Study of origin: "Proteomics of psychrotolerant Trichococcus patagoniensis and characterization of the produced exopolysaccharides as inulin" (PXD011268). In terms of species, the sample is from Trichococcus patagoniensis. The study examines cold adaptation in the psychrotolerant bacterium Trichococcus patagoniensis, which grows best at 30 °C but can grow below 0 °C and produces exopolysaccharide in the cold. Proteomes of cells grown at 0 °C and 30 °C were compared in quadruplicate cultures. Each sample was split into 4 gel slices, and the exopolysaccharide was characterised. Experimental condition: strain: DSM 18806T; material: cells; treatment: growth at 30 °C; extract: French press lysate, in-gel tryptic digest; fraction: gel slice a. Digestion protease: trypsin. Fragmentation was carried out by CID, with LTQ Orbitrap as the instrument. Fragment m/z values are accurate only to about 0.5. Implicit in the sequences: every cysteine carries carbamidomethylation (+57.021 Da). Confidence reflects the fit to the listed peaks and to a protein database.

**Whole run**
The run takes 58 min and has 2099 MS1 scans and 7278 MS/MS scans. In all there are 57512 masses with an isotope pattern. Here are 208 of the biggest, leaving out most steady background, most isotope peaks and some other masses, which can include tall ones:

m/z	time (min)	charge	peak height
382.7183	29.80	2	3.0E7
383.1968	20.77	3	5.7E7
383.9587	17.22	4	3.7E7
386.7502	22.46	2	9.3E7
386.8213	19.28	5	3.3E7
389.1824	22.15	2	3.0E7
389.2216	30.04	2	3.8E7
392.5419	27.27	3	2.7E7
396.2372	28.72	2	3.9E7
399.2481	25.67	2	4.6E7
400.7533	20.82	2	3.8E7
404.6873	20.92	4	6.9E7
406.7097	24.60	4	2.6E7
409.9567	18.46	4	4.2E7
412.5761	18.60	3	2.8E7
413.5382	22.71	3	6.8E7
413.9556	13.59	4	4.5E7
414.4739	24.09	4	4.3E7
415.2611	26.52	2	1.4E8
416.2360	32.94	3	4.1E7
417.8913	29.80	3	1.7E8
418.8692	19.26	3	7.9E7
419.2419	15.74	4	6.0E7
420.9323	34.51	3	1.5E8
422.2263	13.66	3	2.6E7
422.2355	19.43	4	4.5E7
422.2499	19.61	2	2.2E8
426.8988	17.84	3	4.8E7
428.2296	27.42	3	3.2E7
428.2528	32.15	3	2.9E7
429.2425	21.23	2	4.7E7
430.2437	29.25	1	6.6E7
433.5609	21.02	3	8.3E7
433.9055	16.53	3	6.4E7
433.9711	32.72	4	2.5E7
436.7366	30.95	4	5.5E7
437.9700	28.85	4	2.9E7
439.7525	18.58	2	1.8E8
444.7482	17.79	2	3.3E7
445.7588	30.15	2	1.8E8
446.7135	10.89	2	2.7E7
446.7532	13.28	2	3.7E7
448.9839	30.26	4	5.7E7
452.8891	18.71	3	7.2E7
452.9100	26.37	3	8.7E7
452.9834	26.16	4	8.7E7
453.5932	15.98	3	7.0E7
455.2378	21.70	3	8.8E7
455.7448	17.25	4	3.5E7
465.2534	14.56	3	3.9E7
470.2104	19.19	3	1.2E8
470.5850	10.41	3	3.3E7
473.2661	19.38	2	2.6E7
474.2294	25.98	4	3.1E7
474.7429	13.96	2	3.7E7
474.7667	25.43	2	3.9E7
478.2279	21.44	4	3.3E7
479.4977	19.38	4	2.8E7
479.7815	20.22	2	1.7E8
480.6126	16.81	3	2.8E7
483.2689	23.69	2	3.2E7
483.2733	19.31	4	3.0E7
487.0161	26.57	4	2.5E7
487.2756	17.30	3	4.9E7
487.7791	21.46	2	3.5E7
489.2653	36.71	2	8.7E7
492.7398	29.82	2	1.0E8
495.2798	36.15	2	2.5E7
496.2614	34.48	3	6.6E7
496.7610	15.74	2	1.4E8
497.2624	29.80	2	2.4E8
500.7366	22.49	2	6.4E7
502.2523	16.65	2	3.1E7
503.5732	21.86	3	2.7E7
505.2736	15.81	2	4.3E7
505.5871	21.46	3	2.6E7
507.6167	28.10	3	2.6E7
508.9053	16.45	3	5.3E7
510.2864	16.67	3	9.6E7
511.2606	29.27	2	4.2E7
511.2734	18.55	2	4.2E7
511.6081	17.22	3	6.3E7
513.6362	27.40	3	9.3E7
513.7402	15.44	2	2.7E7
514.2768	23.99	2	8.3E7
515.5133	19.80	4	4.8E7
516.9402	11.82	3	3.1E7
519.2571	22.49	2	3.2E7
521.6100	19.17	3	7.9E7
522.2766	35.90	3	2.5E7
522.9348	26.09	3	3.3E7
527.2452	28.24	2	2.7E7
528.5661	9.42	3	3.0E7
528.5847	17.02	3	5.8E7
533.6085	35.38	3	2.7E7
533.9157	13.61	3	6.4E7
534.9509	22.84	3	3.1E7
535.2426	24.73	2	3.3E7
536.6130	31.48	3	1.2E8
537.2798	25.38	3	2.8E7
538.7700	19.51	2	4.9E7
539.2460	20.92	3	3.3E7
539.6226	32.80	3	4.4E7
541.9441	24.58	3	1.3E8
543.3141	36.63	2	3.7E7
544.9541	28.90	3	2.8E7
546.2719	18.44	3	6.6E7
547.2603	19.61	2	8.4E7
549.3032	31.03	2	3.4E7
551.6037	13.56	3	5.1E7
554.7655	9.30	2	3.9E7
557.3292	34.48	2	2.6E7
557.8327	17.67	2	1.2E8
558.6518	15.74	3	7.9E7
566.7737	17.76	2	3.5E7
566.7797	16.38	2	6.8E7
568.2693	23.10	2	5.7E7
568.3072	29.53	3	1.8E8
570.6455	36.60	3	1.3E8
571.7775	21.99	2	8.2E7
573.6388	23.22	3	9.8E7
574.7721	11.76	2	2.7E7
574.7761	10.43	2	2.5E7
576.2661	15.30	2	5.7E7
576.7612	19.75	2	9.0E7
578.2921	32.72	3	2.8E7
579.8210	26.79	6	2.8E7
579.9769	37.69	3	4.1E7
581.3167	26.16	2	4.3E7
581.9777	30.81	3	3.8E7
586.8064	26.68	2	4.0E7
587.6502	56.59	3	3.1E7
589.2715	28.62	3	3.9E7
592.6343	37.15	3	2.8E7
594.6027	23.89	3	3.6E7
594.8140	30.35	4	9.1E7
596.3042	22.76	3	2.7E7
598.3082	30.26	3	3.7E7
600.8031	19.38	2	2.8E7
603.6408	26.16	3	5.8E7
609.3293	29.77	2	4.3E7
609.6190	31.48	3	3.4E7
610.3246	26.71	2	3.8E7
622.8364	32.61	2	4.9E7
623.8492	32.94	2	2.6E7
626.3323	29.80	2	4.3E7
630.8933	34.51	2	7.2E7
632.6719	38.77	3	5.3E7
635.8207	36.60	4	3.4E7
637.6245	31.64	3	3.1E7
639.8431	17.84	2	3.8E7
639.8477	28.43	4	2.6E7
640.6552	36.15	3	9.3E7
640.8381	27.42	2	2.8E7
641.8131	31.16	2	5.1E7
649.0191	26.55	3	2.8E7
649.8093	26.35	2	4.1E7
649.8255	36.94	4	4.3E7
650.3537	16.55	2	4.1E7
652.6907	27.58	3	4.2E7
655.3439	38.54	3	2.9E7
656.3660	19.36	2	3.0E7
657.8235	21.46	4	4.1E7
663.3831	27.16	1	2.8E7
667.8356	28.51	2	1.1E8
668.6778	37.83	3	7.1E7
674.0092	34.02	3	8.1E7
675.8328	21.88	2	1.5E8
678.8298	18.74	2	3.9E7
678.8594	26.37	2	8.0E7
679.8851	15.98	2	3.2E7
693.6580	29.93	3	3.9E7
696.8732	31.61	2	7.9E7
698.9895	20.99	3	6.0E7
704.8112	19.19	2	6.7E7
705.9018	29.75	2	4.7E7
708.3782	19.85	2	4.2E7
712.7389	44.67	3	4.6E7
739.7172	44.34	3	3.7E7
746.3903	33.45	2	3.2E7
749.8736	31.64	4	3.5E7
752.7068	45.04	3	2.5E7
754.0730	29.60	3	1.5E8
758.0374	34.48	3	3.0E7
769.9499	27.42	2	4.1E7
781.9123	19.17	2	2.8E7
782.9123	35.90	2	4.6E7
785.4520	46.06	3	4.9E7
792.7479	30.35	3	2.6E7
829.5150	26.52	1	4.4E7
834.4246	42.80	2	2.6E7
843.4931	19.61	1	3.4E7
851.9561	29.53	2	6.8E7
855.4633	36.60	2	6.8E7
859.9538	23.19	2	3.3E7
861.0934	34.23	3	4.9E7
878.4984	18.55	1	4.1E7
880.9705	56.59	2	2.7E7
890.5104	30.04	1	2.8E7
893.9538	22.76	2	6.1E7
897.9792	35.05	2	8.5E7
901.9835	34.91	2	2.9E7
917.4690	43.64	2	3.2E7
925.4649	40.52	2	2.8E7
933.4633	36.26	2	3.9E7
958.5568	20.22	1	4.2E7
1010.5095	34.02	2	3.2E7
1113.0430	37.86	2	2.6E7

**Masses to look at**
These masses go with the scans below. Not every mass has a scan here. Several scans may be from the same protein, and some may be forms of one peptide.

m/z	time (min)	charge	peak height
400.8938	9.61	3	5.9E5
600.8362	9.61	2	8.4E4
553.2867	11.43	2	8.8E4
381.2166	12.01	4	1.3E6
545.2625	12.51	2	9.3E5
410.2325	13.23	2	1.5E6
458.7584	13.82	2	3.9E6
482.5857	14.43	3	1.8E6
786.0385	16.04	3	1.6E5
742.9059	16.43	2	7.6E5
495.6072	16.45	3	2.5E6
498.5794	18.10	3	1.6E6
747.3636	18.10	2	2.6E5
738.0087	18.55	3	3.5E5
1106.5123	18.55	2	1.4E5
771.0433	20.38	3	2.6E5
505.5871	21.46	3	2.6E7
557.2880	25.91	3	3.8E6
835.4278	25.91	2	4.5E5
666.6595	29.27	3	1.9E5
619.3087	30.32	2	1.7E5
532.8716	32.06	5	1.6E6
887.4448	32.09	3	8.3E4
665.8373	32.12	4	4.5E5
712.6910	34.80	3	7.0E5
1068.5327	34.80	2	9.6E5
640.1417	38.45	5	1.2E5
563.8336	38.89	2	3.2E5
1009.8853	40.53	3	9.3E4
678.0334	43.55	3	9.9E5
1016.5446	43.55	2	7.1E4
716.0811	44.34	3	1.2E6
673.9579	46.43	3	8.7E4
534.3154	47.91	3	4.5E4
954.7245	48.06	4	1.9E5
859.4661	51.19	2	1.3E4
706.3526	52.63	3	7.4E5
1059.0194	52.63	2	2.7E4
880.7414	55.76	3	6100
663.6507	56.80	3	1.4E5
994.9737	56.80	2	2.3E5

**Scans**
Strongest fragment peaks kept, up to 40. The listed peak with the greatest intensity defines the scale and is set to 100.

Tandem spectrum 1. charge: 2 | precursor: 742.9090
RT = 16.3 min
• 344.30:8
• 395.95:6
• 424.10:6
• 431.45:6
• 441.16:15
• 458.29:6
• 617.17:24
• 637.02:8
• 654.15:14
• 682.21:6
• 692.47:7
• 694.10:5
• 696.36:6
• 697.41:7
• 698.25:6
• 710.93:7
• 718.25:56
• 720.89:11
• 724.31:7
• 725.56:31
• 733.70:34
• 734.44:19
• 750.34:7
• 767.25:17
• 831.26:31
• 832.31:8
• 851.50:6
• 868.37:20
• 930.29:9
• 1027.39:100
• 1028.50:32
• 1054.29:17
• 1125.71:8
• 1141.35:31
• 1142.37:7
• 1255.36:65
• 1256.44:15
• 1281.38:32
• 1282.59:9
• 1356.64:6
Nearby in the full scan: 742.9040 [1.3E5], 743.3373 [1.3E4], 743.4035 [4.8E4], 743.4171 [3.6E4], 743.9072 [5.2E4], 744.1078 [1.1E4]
ID: TKNNPVLTGEAGVGK
Confidence: 99%
Source protein: ATP-dependent Clp protease ATP-binding subunit ClpE (C8U37_10190, A0A2T5IR01)
Explained peaks: 441.16 b4-NH3 | 458.29 b4 | 617.17 y7 | 637.02 b6-NH3 | 654.15 b6 | 692.47 y14²⁺ | 718.25 y8 | 733.70 p-H2O²⁺ | 750.34 b7-NH3 | 767.25 b7 | 831.26 y9 | 832.31 y9 M+1 | 868.37 b8 | 930.29 y10 | 1027.39 y11 | 1028.50 y11 M+1 | 1054.29 b10 | 1141.35 y12 | 1142.37 y12 M+1 | 1255.36 y13 | 1256.44 y13 M+1 | 1281.38 b13

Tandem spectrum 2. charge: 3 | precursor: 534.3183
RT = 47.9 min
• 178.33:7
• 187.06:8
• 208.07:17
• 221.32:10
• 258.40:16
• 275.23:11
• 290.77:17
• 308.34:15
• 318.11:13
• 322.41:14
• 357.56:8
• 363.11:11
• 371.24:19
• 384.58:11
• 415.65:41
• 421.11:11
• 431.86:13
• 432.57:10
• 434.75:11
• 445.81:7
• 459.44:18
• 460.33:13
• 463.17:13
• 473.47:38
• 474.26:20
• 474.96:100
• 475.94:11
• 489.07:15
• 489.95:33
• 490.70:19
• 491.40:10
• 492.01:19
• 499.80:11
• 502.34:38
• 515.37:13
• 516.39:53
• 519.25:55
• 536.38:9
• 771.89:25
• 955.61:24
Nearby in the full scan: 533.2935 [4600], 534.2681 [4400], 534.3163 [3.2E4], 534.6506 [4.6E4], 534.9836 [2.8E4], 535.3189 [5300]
ID: unassigned

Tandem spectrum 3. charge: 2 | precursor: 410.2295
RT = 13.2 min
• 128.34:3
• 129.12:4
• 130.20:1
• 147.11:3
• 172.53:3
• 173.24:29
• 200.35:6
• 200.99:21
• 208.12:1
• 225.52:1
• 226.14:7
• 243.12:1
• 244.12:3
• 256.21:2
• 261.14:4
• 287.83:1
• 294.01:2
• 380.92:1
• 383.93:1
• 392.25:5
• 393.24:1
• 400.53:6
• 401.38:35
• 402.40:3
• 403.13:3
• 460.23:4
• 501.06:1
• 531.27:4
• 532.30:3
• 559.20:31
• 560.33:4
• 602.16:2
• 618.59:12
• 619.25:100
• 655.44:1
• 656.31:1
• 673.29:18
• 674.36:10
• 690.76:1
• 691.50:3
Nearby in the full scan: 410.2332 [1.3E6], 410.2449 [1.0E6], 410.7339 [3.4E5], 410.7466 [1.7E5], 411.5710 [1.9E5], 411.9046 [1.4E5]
ID: SISNSLAK
Confidence: 65%
Other candidates: anything else (35%)
Source protein: Threonine--tRNA ligase (thrS, A0A2T5IQX5), if the peptide is right
Explained peaks: 129.12 y1-H2O | 147.11 y1 | 173.24 a2 | 401.38 p-H2O²⁺ | 619.25 y6 | 673.29 b7 | 674.36 b7 M+1

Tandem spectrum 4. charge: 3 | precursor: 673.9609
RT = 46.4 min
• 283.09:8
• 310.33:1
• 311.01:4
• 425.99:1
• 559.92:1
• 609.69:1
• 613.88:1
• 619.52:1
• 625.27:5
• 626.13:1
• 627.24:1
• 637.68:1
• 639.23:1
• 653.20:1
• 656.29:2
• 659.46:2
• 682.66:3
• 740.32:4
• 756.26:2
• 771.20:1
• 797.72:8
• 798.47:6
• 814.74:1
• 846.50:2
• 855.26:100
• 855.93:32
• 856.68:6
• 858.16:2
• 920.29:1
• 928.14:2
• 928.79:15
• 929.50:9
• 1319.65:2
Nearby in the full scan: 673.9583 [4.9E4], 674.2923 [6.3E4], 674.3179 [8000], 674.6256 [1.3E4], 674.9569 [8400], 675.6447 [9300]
ID: YFDDDDMWNRAEAMLK
Confidence: 90%
Source protein: Threonine--tRNA ligase (thrS, A0A2T5IQX5)
Explained peaks: 283.09 a2 | 311.01 b2 | 625.27 y10²⁺ | 656.29 b5 | 682.66 y11²⁺ | 740.32 y12²⁺ | 797.72 y13²⁺ | 855.26 y14²⁺ | 928.79 y15²⁺ or b15-NH3²⁺

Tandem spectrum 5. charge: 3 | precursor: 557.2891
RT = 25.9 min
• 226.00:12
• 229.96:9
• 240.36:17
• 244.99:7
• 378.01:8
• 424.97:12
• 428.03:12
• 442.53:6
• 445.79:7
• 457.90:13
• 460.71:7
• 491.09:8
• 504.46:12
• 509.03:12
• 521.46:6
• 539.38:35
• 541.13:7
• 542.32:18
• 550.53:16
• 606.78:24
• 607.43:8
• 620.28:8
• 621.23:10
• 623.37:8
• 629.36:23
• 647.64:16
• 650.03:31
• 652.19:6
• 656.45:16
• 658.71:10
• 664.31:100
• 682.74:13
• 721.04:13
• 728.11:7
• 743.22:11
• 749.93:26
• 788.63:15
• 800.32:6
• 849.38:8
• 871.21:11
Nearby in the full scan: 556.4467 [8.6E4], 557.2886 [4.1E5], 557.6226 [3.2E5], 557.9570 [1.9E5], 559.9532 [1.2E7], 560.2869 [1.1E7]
ID: DGGIDPVIGRDSEIAR
Confidence: 90%
Source protein: ATP-dependent Clp protease ATP-binding subunit ClpE (C8U37_10190, A0A2T5IR01)
Explained peaks: 229.96 b3 | 244.99 y4²⁺ | 491.09 b10²⁺ | 509.03 y9²⁺ | 539.38 b11-H2O²⁺ | 606.78 y11²⁺ | 656.45 b13²⁺ | 664.31 y12²⁺ | 721.04 y13²⁺

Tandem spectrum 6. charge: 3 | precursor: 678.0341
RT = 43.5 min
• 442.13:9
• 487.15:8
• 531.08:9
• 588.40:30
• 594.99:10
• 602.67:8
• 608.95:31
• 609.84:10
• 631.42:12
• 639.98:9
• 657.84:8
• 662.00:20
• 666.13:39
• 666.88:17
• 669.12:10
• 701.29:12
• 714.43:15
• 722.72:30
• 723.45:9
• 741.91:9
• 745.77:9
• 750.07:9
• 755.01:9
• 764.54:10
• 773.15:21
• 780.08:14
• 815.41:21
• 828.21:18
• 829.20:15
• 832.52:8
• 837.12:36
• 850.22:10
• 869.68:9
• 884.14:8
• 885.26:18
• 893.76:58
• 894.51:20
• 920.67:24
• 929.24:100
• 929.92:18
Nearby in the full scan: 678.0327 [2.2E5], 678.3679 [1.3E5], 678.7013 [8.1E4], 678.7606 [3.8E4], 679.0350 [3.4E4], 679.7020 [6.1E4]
ID: GGGKGGLLDEYGINLTQLAR
Confidence: 99%
Source protein: ATP-dependent Clp protease ATP-binding subunit ClpE (C8U37_10190, A0A2T5IR01)
Explained peaks: 487.15 y4 | 588.40 y5 | 608.95 b13²⁺ | 666.13 b14²⁺ | 701.29 y6 | 815.41 y7 | 837.12 b17²⁺ | 893.76 b18²⁺ | 929.24 b19²⁺

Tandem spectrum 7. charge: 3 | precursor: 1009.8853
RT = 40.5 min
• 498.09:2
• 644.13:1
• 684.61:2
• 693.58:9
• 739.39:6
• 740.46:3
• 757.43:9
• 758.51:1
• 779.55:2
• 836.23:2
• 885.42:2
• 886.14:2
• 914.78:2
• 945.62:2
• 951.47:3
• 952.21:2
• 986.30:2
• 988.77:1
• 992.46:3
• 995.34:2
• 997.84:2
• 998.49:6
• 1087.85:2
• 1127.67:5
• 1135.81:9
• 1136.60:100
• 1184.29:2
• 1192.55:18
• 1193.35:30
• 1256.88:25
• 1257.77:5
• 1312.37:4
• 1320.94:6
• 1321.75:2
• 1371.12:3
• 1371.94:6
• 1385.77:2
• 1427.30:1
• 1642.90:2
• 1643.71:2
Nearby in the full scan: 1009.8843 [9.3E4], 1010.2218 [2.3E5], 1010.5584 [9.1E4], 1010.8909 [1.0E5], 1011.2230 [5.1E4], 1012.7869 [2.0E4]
ID: ASQTQKIPYQLVIGDQELLNGTVTVRR
Confidence: 90%
Source protein: Threonine--tRNA ligase (thrS, A0A2T5IQX5)
Explained peaks: 693.58 y12²⁺ | 739.39 b7-H2O | 757.43 b7 | 758.51 b7 M+1 | 1136.60 y20²⁺ | 1192.55 y21²⁺ | 1256.88 y22²⁺ | 1320.94 y23²⁺ | 1371.12 y24²⁺ | 1385.77 y12 | 1642.90 b15 | 1643.71 b15 M+1

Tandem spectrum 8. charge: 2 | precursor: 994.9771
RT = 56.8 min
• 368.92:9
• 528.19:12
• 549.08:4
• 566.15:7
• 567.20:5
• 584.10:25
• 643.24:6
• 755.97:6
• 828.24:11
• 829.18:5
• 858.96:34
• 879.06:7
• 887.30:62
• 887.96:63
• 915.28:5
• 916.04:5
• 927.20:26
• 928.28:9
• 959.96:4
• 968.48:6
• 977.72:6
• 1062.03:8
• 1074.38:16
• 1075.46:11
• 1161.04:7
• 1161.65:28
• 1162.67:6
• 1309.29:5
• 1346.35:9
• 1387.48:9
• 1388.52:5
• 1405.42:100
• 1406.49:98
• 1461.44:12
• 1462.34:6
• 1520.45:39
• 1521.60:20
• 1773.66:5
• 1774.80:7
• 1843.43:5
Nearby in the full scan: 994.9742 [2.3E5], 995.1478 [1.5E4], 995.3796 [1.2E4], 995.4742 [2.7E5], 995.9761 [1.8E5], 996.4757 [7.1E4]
ID: SQGPVDPFSFGNLDSFFK
Confidence: 99%
Source protein: ATP-dependent Clp protease ATP-binding subunit ClpE (C8U37_10190, A0A2T5IR01)
Explained peaks: 528.19 y4 | 566.15 b6-H2O | 584.10 b6 | 643.24 y5 | 755.97 y6 | 828.24 b8 | 829.18 b8 M+1 | 858.96 y15²⁺ | 887.30 y16²⁺ | 915.28 b9 | 927.20 y8 | 928.28 y8 M+1 | 1074.38 y9 | 1075.46 y9 M+1 | 1161.65 y10 | 1162.67 y10 M+1 | 1346.35 b13 | 1387.48 y12-H2O | 1405.42 y12 | 1406.49 y12 M+1 | 1461.44 b14 | 1462.34 b14 M+1 | 1520.45 y13 | 1521.60 y13 M+1 | 1773.66 y16 | 1774.80 y16 M+1

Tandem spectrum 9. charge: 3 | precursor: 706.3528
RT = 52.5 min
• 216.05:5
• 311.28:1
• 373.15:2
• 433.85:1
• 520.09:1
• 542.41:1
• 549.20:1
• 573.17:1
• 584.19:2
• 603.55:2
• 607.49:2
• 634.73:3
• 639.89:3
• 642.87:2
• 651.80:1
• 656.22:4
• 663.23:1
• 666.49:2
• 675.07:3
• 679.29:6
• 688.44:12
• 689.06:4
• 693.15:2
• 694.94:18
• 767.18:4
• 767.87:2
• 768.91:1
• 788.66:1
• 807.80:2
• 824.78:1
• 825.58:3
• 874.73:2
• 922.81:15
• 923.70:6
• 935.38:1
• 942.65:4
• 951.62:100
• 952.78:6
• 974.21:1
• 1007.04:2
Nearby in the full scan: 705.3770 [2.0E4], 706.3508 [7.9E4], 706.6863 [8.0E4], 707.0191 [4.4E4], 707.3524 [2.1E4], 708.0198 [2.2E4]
Relative to scan 8, this peptide measures about 128.10 Da heavier. Moved by the same mass, divided by the ion's charge: scan 8's y4 to 656.22 (y5 here), y15²⁺ to 922.81 (y16²⁺ here), y16²⁺ to 951.62 (y17²⁺ here).
ID: SQGPVDPFSFGNLDSFFKK
Confidence: 90%
Source protein: ATP-dependent Clp protease ATP-binding subunit ClpE (C8U37_10190, A0A2T5IR01)
Explained peaks: 216.05 b2 | 634.73 y17³⁺ | 656.22 y5 | 767.18 y13²⁺ | 922.81 y16²⁺ | 942.65 y17-H2O²⁺ | 951.62 y17²⁺

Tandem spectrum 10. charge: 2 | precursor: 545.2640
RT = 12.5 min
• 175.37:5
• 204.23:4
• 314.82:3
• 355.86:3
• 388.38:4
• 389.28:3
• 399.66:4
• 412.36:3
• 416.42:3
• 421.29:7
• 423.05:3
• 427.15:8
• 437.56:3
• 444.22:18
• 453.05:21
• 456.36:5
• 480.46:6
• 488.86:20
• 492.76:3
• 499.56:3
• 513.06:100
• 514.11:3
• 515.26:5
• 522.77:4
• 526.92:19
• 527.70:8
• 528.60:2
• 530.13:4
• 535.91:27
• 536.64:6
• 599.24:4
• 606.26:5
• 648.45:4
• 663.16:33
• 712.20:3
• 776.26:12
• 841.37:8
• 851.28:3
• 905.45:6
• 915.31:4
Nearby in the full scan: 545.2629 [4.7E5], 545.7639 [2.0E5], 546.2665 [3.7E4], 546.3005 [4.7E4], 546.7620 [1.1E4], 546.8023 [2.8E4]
ID: IAELGM[Oxidation]M[Oxidation]HR
Confidence: 99%
Source protein: Threonine--tRNA ligase (thrS, A0A2T5IQX5)
Explained peaks: 427.15 b4 | 444.22 y7-H2O²⁺ | 453.05 y7²⁺ | 488.86 y8²⁺ | 535.91 p-H2O²⁺ | 606.26 y4 | 663.16 y5 | 776.26 y6 | 905.45 y7 | 915.31 b8

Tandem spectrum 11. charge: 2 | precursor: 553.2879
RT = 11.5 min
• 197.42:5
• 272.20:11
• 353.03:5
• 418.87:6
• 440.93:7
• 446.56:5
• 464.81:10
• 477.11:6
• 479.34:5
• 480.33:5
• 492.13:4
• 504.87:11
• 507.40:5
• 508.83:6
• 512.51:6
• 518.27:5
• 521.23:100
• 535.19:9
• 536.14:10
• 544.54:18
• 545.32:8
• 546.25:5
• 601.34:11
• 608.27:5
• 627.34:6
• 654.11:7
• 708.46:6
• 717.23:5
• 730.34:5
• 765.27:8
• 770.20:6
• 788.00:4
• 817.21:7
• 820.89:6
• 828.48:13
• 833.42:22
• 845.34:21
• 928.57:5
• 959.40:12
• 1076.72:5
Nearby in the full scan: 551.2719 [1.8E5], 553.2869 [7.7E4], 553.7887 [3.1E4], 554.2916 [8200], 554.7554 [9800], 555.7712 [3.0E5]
ID: LM[Oxidation]DEIRANK
Confidence: 99%
Source protein: ATP-dependent Clp protease ATP-binding subunit ClpE (C8U37_10190, A0A2T5IR01)
Explained peaks: 477.11 a4 | 544.54 p-H2O²⁺ | 601.34 y5 | 730.34 y6 | 828.48 b7-NH3 or y7-NH3 | 845.34 y7 or b7 | 959.40 b8

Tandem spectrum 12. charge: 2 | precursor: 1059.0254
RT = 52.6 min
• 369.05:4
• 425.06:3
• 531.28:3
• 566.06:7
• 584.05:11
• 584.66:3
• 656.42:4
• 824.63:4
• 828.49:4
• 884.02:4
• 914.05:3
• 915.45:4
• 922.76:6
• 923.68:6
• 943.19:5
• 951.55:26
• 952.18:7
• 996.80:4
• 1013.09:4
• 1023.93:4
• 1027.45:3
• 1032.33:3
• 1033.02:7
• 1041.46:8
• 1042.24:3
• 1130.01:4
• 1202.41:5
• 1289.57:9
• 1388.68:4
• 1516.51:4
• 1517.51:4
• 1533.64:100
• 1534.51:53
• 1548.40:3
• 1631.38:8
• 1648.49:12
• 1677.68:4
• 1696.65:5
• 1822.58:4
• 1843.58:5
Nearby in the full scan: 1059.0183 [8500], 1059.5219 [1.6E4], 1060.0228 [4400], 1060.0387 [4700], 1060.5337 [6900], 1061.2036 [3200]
The same neutral mass as scan 9, at another charge and at about the same time. Recurring here: that scan's y5, y16²⁺ and y17²⁺.
ID: SQGPVDPFSFGNLDSFFKK
Confidence: 99%
Source protein: ATP-dependent Clp protease ATP-binding subunit ClpE (C8U37_10190, A0A2T5IR01)
Explained peaks: 566.06 b6-H2O | 584.05 b6 | 656.42 y5 | 828.49 b8 | 915.45 b9 | 922.76 y16²⁺ | 951.55 y17²⁺ | 1202.41 y10 | 1289.57 y11 | 1516.51 y13-NH3 | 1517.51 y13-NH3 M+1 | 1533.64 y13 | 1534.51 y13 M+1 | 1548.40 b15 | 1648.49 y14 | 1677.68 b16-H2O

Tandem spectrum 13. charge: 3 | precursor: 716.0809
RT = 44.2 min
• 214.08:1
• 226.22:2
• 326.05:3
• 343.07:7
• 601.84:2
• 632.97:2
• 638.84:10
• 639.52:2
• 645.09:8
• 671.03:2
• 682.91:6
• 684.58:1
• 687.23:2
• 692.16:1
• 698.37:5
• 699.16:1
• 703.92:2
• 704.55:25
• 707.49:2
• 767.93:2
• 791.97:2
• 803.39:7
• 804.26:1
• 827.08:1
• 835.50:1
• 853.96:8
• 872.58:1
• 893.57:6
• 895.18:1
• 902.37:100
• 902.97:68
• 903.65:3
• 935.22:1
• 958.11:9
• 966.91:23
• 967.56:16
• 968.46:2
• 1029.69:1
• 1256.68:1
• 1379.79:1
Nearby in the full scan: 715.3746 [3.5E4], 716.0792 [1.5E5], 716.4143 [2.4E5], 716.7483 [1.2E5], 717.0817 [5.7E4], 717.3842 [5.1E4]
ID: VNEPTPEQTLIILQGIRPK
Confidence: 90%
Source protein: ATP-dependent Clp protease ATP-binding subunit ClpE (C8U37_10190, A0A2T5IR01)
Explained peaks: 214.08 b2 | 226.22 y2-H2O | 326.05 b3-NH3 | 343.07 b3 | 645.09 y17³⁺ | 698.37 y6 | 803.39 y14²⁺ | 853.96 y15²⁺ | 893.57 y16-H2O²⁺ | 902.37 y16²⁺ | 958.11 y17-H2O²⁺ | 966.91 y17²⁺ | 1379.79 y12

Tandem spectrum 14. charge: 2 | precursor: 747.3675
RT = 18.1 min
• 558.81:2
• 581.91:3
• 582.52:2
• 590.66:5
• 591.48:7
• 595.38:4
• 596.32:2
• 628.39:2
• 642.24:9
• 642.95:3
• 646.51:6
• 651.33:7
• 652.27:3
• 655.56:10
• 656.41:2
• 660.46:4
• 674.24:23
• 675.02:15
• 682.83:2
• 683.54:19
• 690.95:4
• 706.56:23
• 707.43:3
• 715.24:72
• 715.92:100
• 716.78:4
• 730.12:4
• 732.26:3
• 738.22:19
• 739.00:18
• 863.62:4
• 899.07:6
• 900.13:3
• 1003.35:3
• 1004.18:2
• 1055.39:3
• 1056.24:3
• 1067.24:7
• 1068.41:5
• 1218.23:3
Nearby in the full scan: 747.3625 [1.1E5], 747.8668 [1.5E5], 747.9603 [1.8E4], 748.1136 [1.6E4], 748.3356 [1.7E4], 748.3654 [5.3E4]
ID: IAELGM[Oxidation]MHRYEK
Confidence: 85%
Other candidates: IAELGMM[Oxidation]HRYEK (10%)
The site of the modification is ambiguous.
Source protein: Threonine--tRNA ligase (thrS, A0A2T5IQX5)
Explained peaks (best match): 590.66 y9²⁺ | 595.38 y4 | 655.56 y10²⁺ | 674.24 b11²⁺ | 715.24 y5-NH3 | 732.26 y5 | 738.22 p-H2O²⁺ | 1055.39 b9 | 1056.24 b9 M+1 | 1067.24 y8 | 1068.41 y8 M+1

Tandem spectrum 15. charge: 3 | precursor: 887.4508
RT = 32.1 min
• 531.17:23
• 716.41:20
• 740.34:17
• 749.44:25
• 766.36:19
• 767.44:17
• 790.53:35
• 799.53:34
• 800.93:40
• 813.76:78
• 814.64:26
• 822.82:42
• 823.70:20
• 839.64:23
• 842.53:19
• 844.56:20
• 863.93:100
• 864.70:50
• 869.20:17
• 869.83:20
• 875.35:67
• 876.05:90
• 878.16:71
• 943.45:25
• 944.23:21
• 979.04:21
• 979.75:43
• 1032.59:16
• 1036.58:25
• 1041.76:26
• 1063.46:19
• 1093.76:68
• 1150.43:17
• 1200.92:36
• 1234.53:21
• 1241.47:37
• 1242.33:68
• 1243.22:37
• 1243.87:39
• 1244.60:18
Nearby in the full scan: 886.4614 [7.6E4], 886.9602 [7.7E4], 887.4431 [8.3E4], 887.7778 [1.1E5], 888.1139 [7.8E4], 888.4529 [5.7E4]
ID: EMTLNDAHAFVRPDQIKDEFKR
Confidence: 99%
Source protein: Threonine--tRNA ligase (thrS, A0A2T5IQX5)
Explained peaks: 716.41 y11²⁺ | 766.36 y12²⁺ | 790.53 b14-H2O²⁺ | 799.53 b14²⁺ | 800.93 y20³⁺ | 839.64 y13²⁺ | 844.56 y21³⁺ | 875.35 y14²⁺ | 943.45 y15²⁺ | 979.04 y16²⁺ | 1032.59 b18-H2O²⁺ | 1036.58 y17²⁺ | 1041.76 b18²⁺ | 1063.46 y8 | 1093.76 y18²⁺ | 1150.43 y19²⁺ | 1200.92 y20²⁺ | 1234.53 b21-H2O²⁺ | 1243.87 b21²⁺

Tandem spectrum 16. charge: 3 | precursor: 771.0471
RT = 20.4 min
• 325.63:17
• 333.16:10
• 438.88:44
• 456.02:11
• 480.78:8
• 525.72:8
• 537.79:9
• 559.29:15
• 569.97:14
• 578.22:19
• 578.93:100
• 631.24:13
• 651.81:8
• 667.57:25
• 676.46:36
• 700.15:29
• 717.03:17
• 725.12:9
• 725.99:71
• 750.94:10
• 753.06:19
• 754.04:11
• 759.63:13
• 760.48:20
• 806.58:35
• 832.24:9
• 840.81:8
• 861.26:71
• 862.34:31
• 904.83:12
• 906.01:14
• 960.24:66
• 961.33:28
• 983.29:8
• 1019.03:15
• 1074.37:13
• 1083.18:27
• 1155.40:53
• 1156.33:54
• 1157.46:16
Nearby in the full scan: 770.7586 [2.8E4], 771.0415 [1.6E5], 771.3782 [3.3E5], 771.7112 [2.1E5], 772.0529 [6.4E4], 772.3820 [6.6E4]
ID: MKQNPTPADGDPVVTEQDIQK
Confidence: 99%
Source protein: ATP-dependent Clp protease ATP-binding subunit ClpE (C8U37_10190, A0A2T5IR01)
Explained peaks: 480.78 y8²⁺ | 578.22 b11²⁺ | 578.93 y10²⁺ | 631.24 y5 | 676.46 b13²⁺ | 700.15 b6 | 725.99 b14²⁺ | 806.58 y15²⁺ | 840.81 b16²⁺ | 861.26 y7 | 862.34 y7 M+1 | 904.83 b17²⁺ | 960.24 y8 | 961.33 y8 M+1 | 983.29 b9 | 1019.03 b19²⁺ | 1083.18 b20²⁺ | 1155.40 b11 | 1156.33 y10 | 1157.46 y10 M+1

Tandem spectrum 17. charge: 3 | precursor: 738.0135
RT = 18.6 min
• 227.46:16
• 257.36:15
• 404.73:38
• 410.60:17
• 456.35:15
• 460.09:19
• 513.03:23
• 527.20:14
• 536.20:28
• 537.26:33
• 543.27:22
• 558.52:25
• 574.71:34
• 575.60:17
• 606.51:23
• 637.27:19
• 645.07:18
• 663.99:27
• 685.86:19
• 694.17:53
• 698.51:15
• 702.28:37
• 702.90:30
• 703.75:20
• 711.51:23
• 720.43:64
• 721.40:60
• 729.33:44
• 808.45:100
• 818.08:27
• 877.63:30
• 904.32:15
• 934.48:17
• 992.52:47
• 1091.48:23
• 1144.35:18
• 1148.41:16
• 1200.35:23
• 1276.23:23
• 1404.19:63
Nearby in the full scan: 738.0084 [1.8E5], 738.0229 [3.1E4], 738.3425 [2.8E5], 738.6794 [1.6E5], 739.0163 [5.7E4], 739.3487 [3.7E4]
ID: MQQNQEQNFQQPPAPEAAR
Confidence: 90%
Source protein: ATP-dependent Clp protease ATP-binding subunit ClpE (C8U37_10190, A0A2T5IR01)
Explained peaks: 404.73 y8²⁺ | 543.27 y5 | 574.71 b9²⁺ | 606.51 y11²⁺ | 702.90 b11²⁺ | 711.51 y7 | 808.45 y8 | 1148.41 b9

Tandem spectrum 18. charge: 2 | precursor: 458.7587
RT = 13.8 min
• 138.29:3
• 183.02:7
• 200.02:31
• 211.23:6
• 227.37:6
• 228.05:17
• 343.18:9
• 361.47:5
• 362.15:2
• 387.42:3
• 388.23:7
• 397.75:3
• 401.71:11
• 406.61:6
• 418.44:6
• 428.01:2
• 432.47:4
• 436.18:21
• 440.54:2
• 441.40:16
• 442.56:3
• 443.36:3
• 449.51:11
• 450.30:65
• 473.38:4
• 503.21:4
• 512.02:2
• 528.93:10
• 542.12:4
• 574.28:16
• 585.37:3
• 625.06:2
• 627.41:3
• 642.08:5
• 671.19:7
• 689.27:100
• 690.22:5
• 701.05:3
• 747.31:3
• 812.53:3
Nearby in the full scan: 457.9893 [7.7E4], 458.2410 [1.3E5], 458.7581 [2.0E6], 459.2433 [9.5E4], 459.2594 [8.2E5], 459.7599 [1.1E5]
ID: NLDADLKK
Confidence: 99%
Source protein: ATP-dependent Clp protease ATP-binding subunit ClpE (C8U37_10190, A0A2T5IR01)
Explained peaks: 200.02 a2 | 228.05 b2 | 343.18 b3 | 388.23 y3 | 401.71 y7²⁺ | 449.51 p-H2O²⁺ | 503.21 y4 | 512.02 b5-NH3 | 574.28 y5 | 642.08 b6 | 671.19 y6-H2O | 689.27 y6 | 690.22 y6 M+1

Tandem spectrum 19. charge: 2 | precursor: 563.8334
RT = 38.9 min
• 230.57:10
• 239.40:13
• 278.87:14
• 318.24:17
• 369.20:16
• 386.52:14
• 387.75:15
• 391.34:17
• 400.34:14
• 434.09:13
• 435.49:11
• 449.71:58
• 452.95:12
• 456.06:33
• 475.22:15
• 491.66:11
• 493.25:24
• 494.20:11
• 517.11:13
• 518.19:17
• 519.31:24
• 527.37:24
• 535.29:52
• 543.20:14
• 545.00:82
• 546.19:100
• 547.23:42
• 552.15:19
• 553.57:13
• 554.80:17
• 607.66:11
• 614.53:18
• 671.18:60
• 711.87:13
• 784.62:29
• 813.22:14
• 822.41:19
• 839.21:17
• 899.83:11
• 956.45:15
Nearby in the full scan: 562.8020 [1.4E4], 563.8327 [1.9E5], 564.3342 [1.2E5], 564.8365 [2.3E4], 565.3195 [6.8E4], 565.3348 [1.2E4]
ID: GIGDIGNIVLR
Confidence: 99%
Source protein: Ribonuclease J (rnj, A0A2T5IRA8)
Explained peaks: 369.20 y3-H2O | 456.06 b5 | 535.29 y10²⁺ | 554.80 p-H2O²⁺ | 614.53 y5 | 671.18 y6 | 784.62 y7 | 822.41 b9-NH3 | 839.21 b9 | 956.45 y9

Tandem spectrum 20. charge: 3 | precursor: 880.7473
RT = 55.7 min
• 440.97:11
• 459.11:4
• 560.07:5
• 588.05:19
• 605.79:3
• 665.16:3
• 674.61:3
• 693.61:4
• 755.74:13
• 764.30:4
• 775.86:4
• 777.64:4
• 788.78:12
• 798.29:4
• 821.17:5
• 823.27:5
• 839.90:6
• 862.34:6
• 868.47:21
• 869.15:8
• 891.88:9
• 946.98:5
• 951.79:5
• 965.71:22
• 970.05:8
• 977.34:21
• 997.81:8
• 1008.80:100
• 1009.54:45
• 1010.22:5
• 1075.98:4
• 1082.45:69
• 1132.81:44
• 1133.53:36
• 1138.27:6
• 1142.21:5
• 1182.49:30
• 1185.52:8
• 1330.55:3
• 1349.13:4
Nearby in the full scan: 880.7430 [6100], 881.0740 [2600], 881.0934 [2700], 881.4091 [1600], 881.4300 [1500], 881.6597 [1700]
ID: EM[Oxidation]VTFSM[Oxidation]DDFLAEVQSEIKNFK
Confidence: 90%
Source protein: Threonine--tRNA ligase (thrS, A0A2T5IQX5)
Explained peaks: 459.11 b4-H2O | 755.74 y19³⁺ | 788.78 y20³⁺ | 891.88 y15²⁺ | 965.71 y16²⁺ | 1008.80 y17²⁺ | 1082.45 y18²⁺ | 1132.81 y19²⁺ | 1182.49 y20²⁺ | 1330.55 b11-H2O

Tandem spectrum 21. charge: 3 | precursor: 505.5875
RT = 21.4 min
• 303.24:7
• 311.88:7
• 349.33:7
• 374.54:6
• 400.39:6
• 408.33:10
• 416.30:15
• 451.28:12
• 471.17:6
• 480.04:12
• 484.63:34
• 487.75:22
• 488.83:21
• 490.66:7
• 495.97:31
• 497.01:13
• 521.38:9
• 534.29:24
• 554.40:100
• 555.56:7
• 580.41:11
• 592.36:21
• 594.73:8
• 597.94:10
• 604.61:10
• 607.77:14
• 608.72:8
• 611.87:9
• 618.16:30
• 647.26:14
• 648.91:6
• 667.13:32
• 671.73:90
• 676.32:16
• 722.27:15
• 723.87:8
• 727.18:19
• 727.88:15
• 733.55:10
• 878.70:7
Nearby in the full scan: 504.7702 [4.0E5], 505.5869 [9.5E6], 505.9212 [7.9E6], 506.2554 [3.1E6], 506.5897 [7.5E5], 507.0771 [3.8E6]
ID: no reliable match

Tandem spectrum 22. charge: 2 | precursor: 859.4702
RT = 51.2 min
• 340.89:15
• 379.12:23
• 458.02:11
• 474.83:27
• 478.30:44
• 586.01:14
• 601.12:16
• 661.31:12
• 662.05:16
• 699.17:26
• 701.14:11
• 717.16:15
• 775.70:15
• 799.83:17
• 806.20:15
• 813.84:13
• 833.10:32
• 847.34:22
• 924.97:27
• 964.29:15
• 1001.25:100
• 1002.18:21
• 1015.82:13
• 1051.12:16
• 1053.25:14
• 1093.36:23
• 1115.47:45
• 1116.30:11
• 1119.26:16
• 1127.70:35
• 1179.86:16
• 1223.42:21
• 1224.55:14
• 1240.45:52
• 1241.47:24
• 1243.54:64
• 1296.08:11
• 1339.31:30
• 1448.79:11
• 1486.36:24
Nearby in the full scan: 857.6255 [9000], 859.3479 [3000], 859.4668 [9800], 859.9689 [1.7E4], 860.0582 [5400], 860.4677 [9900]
ID: LFDVQNPELAIVFGR
Confidence: 99%
Source protein: DEAD-box ATP-dependent RNA helicase CshA (cshA, A0A2T5IF61)
Explained peaks: 379.12 y3 | 478.30 y4 | 586.01 b5-NH3 | 662.05 y6 | 699.17 b6-H2O | 717.16 b6 | 1001.25 y9 | 1002.18 y9 M+1 | 1115.47 y10 | 1116.30 y10 M+1 | 1127.70 b10 | 1223.42 b11-NH3 | 1224.55 b11-NH3 M+1 | 1240.45 b11 | 1241.47 b11 M+1 | 1243.54 y11 | 1339.31 b12

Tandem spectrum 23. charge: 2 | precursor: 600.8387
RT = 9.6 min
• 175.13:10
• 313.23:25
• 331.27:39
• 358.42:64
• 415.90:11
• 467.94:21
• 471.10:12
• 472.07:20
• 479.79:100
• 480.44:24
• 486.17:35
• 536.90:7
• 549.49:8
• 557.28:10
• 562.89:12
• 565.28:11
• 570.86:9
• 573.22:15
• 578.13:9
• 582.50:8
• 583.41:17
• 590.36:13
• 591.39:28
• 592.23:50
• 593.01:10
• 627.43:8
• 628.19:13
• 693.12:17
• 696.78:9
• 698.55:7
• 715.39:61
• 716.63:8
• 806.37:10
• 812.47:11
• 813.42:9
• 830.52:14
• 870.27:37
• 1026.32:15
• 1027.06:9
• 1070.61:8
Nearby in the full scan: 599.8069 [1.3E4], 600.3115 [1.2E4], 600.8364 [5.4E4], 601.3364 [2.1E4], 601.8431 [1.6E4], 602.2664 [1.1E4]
ID: IEKDAALERR
Confidence: 99%
Source protein: ATP-dependent Clp protease ATP-binding subunit ClpE (C8U37_10190, A0A2T5IR01)
Explained peaks: 175.13 y1 | 313.23 y2-H2O | 331.27 y2 | 358.42 y6²⁺ | 415.90 y7²⁺ | 479.79 y8²⁺ | 486.17 b4 | 557.28 b5 | 573.22 y4 | 592.23 p-H2O²⁺ | 628.19 b6 | 698.55 y6-NH3 | 715.39 y6 | 830.52 y7 | 870.27 b8 | 1026.32 b9 | 1070.61 y9-NH3

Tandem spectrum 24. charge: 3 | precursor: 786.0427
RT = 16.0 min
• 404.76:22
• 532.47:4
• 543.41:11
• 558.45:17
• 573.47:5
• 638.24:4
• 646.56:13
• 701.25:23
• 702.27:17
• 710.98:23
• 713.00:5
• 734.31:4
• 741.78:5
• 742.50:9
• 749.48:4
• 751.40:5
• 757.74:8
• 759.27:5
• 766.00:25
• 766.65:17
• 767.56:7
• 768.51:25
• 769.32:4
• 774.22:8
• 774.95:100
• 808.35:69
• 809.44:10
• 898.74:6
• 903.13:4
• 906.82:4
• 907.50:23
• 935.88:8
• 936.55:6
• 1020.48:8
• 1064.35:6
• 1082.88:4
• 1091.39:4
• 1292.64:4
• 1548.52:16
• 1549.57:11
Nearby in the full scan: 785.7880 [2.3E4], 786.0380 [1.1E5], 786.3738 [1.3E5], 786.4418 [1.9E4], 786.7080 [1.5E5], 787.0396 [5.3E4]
Compared with scan 17, this peptide measures about 144.09 Da heavier. Shared peaks include that scan's y5, y8 and y8²⁺. Shifted by that mass, divided by the ion's charge: scan 17's b9 to 1292.64 (b10 here), b9²⁺ to 646.56 (b10²⁺ here), b11²⁺ to 774.95 (b12²⁺ here).
ID: KM[Oxidation]QQNQEQNFQQPPAPEAAR
Confidence: 99%
Source protein: ATP-dependent Clp protease ATP-binding subunit ClpE (C8U37_10190, A0A2T5IR01)
Explained peaks: 404.76 y8²⁺ | 543.41 y5 | 573.47 b9²⁺ | 646.56 b10²⁺ | 710.98 b11²⁺ | 766.00 b12-H2O²⁺ | 774.22 b6 | 774.95 b12²⁺ | 808.35 y8 | 809.44 y8 M+1 | 903.13 b7 | 907.50 b15²⁺ | 936.55 y9 | 1020.48 b17²⁺ | 1064.35 y10 | 1091.39 b19²⁺ | 1292.64 b10 | 1548.52 b12 | 1549.57 b12 M+1

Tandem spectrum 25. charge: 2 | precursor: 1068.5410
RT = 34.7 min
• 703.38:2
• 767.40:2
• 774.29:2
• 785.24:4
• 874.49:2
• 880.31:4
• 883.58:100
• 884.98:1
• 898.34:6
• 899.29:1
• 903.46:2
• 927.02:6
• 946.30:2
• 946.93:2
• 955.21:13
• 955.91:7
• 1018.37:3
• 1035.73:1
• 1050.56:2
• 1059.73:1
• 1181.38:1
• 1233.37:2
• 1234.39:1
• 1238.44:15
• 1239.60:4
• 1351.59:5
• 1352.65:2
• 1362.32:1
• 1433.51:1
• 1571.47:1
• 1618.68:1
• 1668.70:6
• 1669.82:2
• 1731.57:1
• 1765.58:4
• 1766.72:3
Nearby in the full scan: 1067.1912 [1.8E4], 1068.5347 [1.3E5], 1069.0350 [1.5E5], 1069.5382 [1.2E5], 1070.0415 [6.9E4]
ID: LIGSPPGYIGYDEAGQLTER
Confidence: 99%
Source protein: ATP-dependent Clp protease ATP-binding subunit ClpE (C8U37_10190, A0A2T5IR01)
Explained peaks: 703.38 y6 | 767.40 b8-H2O | 774.29 y7 | 785.24 b8 | 874.49 y16-H2O²⁺ | 880.31 b9-H2O | 883.58 y16²⁺ | 898.34 b9 | 899.29 b9 M+1 | 927.02 y17²⁺ | 955.21 b10 or y18²⁺ | 1018.37 y9 | 1238.44 y11 | 1239.60 y11 M+1 | 1351.59 y12 | 1352.65 y12 M+1 | 1618.68 b16 | 1668.70 y15 | 1669.82 y15 M+1 | 1765.58 y16 | 1766.72 y16 M+1

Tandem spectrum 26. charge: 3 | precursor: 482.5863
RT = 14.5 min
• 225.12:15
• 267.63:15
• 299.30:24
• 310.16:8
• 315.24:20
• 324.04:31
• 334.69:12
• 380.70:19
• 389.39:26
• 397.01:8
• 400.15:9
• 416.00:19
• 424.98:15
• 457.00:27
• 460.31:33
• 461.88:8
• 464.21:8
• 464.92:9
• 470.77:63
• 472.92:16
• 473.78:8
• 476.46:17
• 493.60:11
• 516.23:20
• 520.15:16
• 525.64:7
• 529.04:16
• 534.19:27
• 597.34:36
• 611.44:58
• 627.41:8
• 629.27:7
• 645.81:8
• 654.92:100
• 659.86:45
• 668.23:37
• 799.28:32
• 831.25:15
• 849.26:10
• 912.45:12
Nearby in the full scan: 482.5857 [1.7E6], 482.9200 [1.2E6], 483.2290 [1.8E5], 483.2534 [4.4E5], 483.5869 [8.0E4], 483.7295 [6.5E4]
ID: HSTAHLMAHALTR
Confidence: 99%
Source protein: Threonine--tRNA ligase (thrS, A0A2T5IQX5)
Explained peaks: 225.12 b2 | 267.63 b5²⁺ | 315.24 b6-H2O²⁺ | 324.04 b6²⁺ | 334.69 y6²⁺ | 380.70 b7-H2O²⁺ | 389.39 y3 | 400.15 y7²⁺ | 457.00 y8²⁺ | 460.31 y4 | 493.60 b9²⁺ | 516.23 b5-H2O or y9-H2O²⁺ | 525.64 y9²⁺ | 534.19 b5 | 597.34 y5 | 611.44 y11²⁺ | 627.41 b12-H2O²⁺ | 629.27 b6-H2O | 645.81 y12-H2O²⁺ | 654.92 y12²⁺ | 668.23 y6 | 799.28 y7 | 849.26 b8 | 912.45 y8

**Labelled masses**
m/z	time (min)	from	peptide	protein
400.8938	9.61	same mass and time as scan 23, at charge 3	IEKDAALERR	ATP-dependent Clp protease ATP-binding subunit ClpE (A0A2T5IR01)
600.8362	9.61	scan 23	IEKDAALERR	ATP-dependent Clp protease ATP-binding subunit ClpE (A0A2T5IR01)
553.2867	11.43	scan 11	LM[Oxidation]DEIRANK	ATP-dependent Clp protease ATP-binding subunit ClpE (A0A2T5IR01)
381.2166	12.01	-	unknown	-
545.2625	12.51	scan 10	IAELGM[Oxidation]M[Oxidation]HR	thrS
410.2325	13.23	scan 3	SISNSLAK (uncertain)	thrS, if the peptide is right
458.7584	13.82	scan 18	NLDADLKK	ATP-dependent Clp protease ATP-binding subunit ClpE (A0A2T5IR01)
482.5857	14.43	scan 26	HSTAHLMAHALTR	thrS
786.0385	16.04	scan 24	KM[Oxidation]QQNQEQNFQQPPAPEAAR	ATP-dependent Clp protease ATP-binding subunit ClpE (A0A2T5IR01)
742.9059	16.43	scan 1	TKNNPVLTGEAGVGK	ATP-dependent Clp protease ATP-binding subunit ClpE (A0A2T5IR01)
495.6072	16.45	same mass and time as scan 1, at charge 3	TKNNPVLTGEAGVGK	ATP-dependent Clp protease ATP-binding subunit ClpE (A0A2T5IR01)
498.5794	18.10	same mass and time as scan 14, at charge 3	IAELGM[Oxidation]MHRYEK (site uncertain)	thrS
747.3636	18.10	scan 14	IAELGM[Oxidation]MHRYEK (site uncertain)	thrS
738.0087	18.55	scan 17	MQQNQEQNFQQPPAPEAAR	ATP-dependent Clp protease ATP-binding subunit ClpE (A0A2T5IR01)
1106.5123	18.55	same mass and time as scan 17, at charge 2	MQQNQEQNFQQPPAPEAAR	ATP-dependent Clp protease ATP-binding subunit ClpE (A0A2T5IR01)
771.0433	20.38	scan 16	MKQNPTPADGDPVVTEQDIQK	ATP-dependent Clp protease ATP-binding subunit ClpE (A0A2T5IR01)
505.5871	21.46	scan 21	unknown	-
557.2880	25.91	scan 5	DGGIDPVIGRDSEIAR	ATP-dependent Clp protease ATP-binding subunit ClpE (A0A2T5IR01)
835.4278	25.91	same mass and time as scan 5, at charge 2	DGGIDPVIGRDSEIAR	ATP-dependent Clp protease ATP-binding subunit ClpE (A0A2T5IR01)
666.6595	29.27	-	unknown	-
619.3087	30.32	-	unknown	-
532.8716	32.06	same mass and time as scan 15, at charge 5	EMTLNDAHAFVRPDQIKDEFKR	thrS
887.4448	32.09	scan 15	EMTLNDAHAFVRPDQIKDEFKR	thrS
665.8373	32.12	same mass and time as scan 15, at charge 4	EMTLNDAHAFVRPDQIKDEFKR	thrS
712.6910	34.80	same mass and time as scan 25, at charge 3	LIGSPPGYIGYDEAGQLTER	ATP-dependent Clp protease ATP-binding subunit ClpE (A0A2T5IR01)
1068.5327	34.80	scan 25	LIGSPPGYIGYDEAGQLTER	ATP-dependent Clp protease ATP-binding subunit ClpE (A0A2T5IR01)
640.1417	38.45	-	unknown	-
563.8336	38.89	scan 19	GIGDIGNIVLR	rnj
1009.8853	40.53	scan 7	ASQTQKIPYQLVIGDQELLNGTVTVRR	thrS
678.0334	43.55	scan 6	GGGKGGLLDEYGINLTQLAR	ATP-dependent Clp protease ATP-binding subunit ClpE (A0A2T5IR01)
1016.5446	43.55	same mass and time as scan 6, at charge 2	GGGKGGLLDEYGINLTQLAR	ATP-dependent Clp protease ATP-binding subunit ClpE (A0A2T5IR01)
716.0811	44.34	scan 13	VNEPTPEQTLIILQGIRPK	ATP-dependent Clp protease ATP-binding subunit ClpE (A0A2T5IR01)
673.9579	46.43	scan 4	YFDDDDMWNRAEAMLK	thrS
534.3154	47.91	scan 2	unknown	-
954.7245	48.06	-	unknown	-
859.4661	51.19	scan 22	LFDVQNPELAIVFGR	cshA
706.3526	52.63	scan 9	SQGPVDPFSFGNLDSFFKK	ATP-dependent Clp protease ATP-binding subunit ClpE (A0A2T5IR01)
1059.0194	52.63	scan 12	SQGPVDPFSFGNLDSFFKK	ATP-dependent Clp protease ATP-binding subunit ClpE (A0A2T5IR01)
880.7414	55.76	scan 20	EM[Oxidation]VTFSM[Oxidation]DDFLAEVQSEIKNFK	thrS
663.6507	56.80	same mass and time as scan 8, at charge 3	SQGPVDPFSFGNLDSFFK	ATP-dependent Clp protease ATP-binding subunit ClpE (A0A2T5IR01)
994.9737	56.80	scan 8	SQGPVDPFSFGNLDSFFK	ATP-dependent Clp protease ATP-binding subunit ClpE (A0A2T5IR01)

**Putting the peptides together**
- Scans 1, 5, 6, 8, 9, 11, 12, 13, 16, 17, 18, 23, 24 and 25: 13 peptides of ATP-dependent Clp protease ATP-binding subunit ClpE (C8U37_10190, A0A2T5IR01). These scans cover residues 50-87, 91-126, 135-149, 199-207, 258-267, 273-291, 384-404, 427-434 and 512-531 of its 732 residues.
- Scans 4, 7, 10, 14, 15, 20 and 26: 7 peptides of Threonine--tRNA ligase (thrS, A0A2T5IQX5). These scans cover residues 75-87, 357-368, 380-401, 433-448, 592-618 and 623-644 of its 644 residues. Scan 3 may belong here too.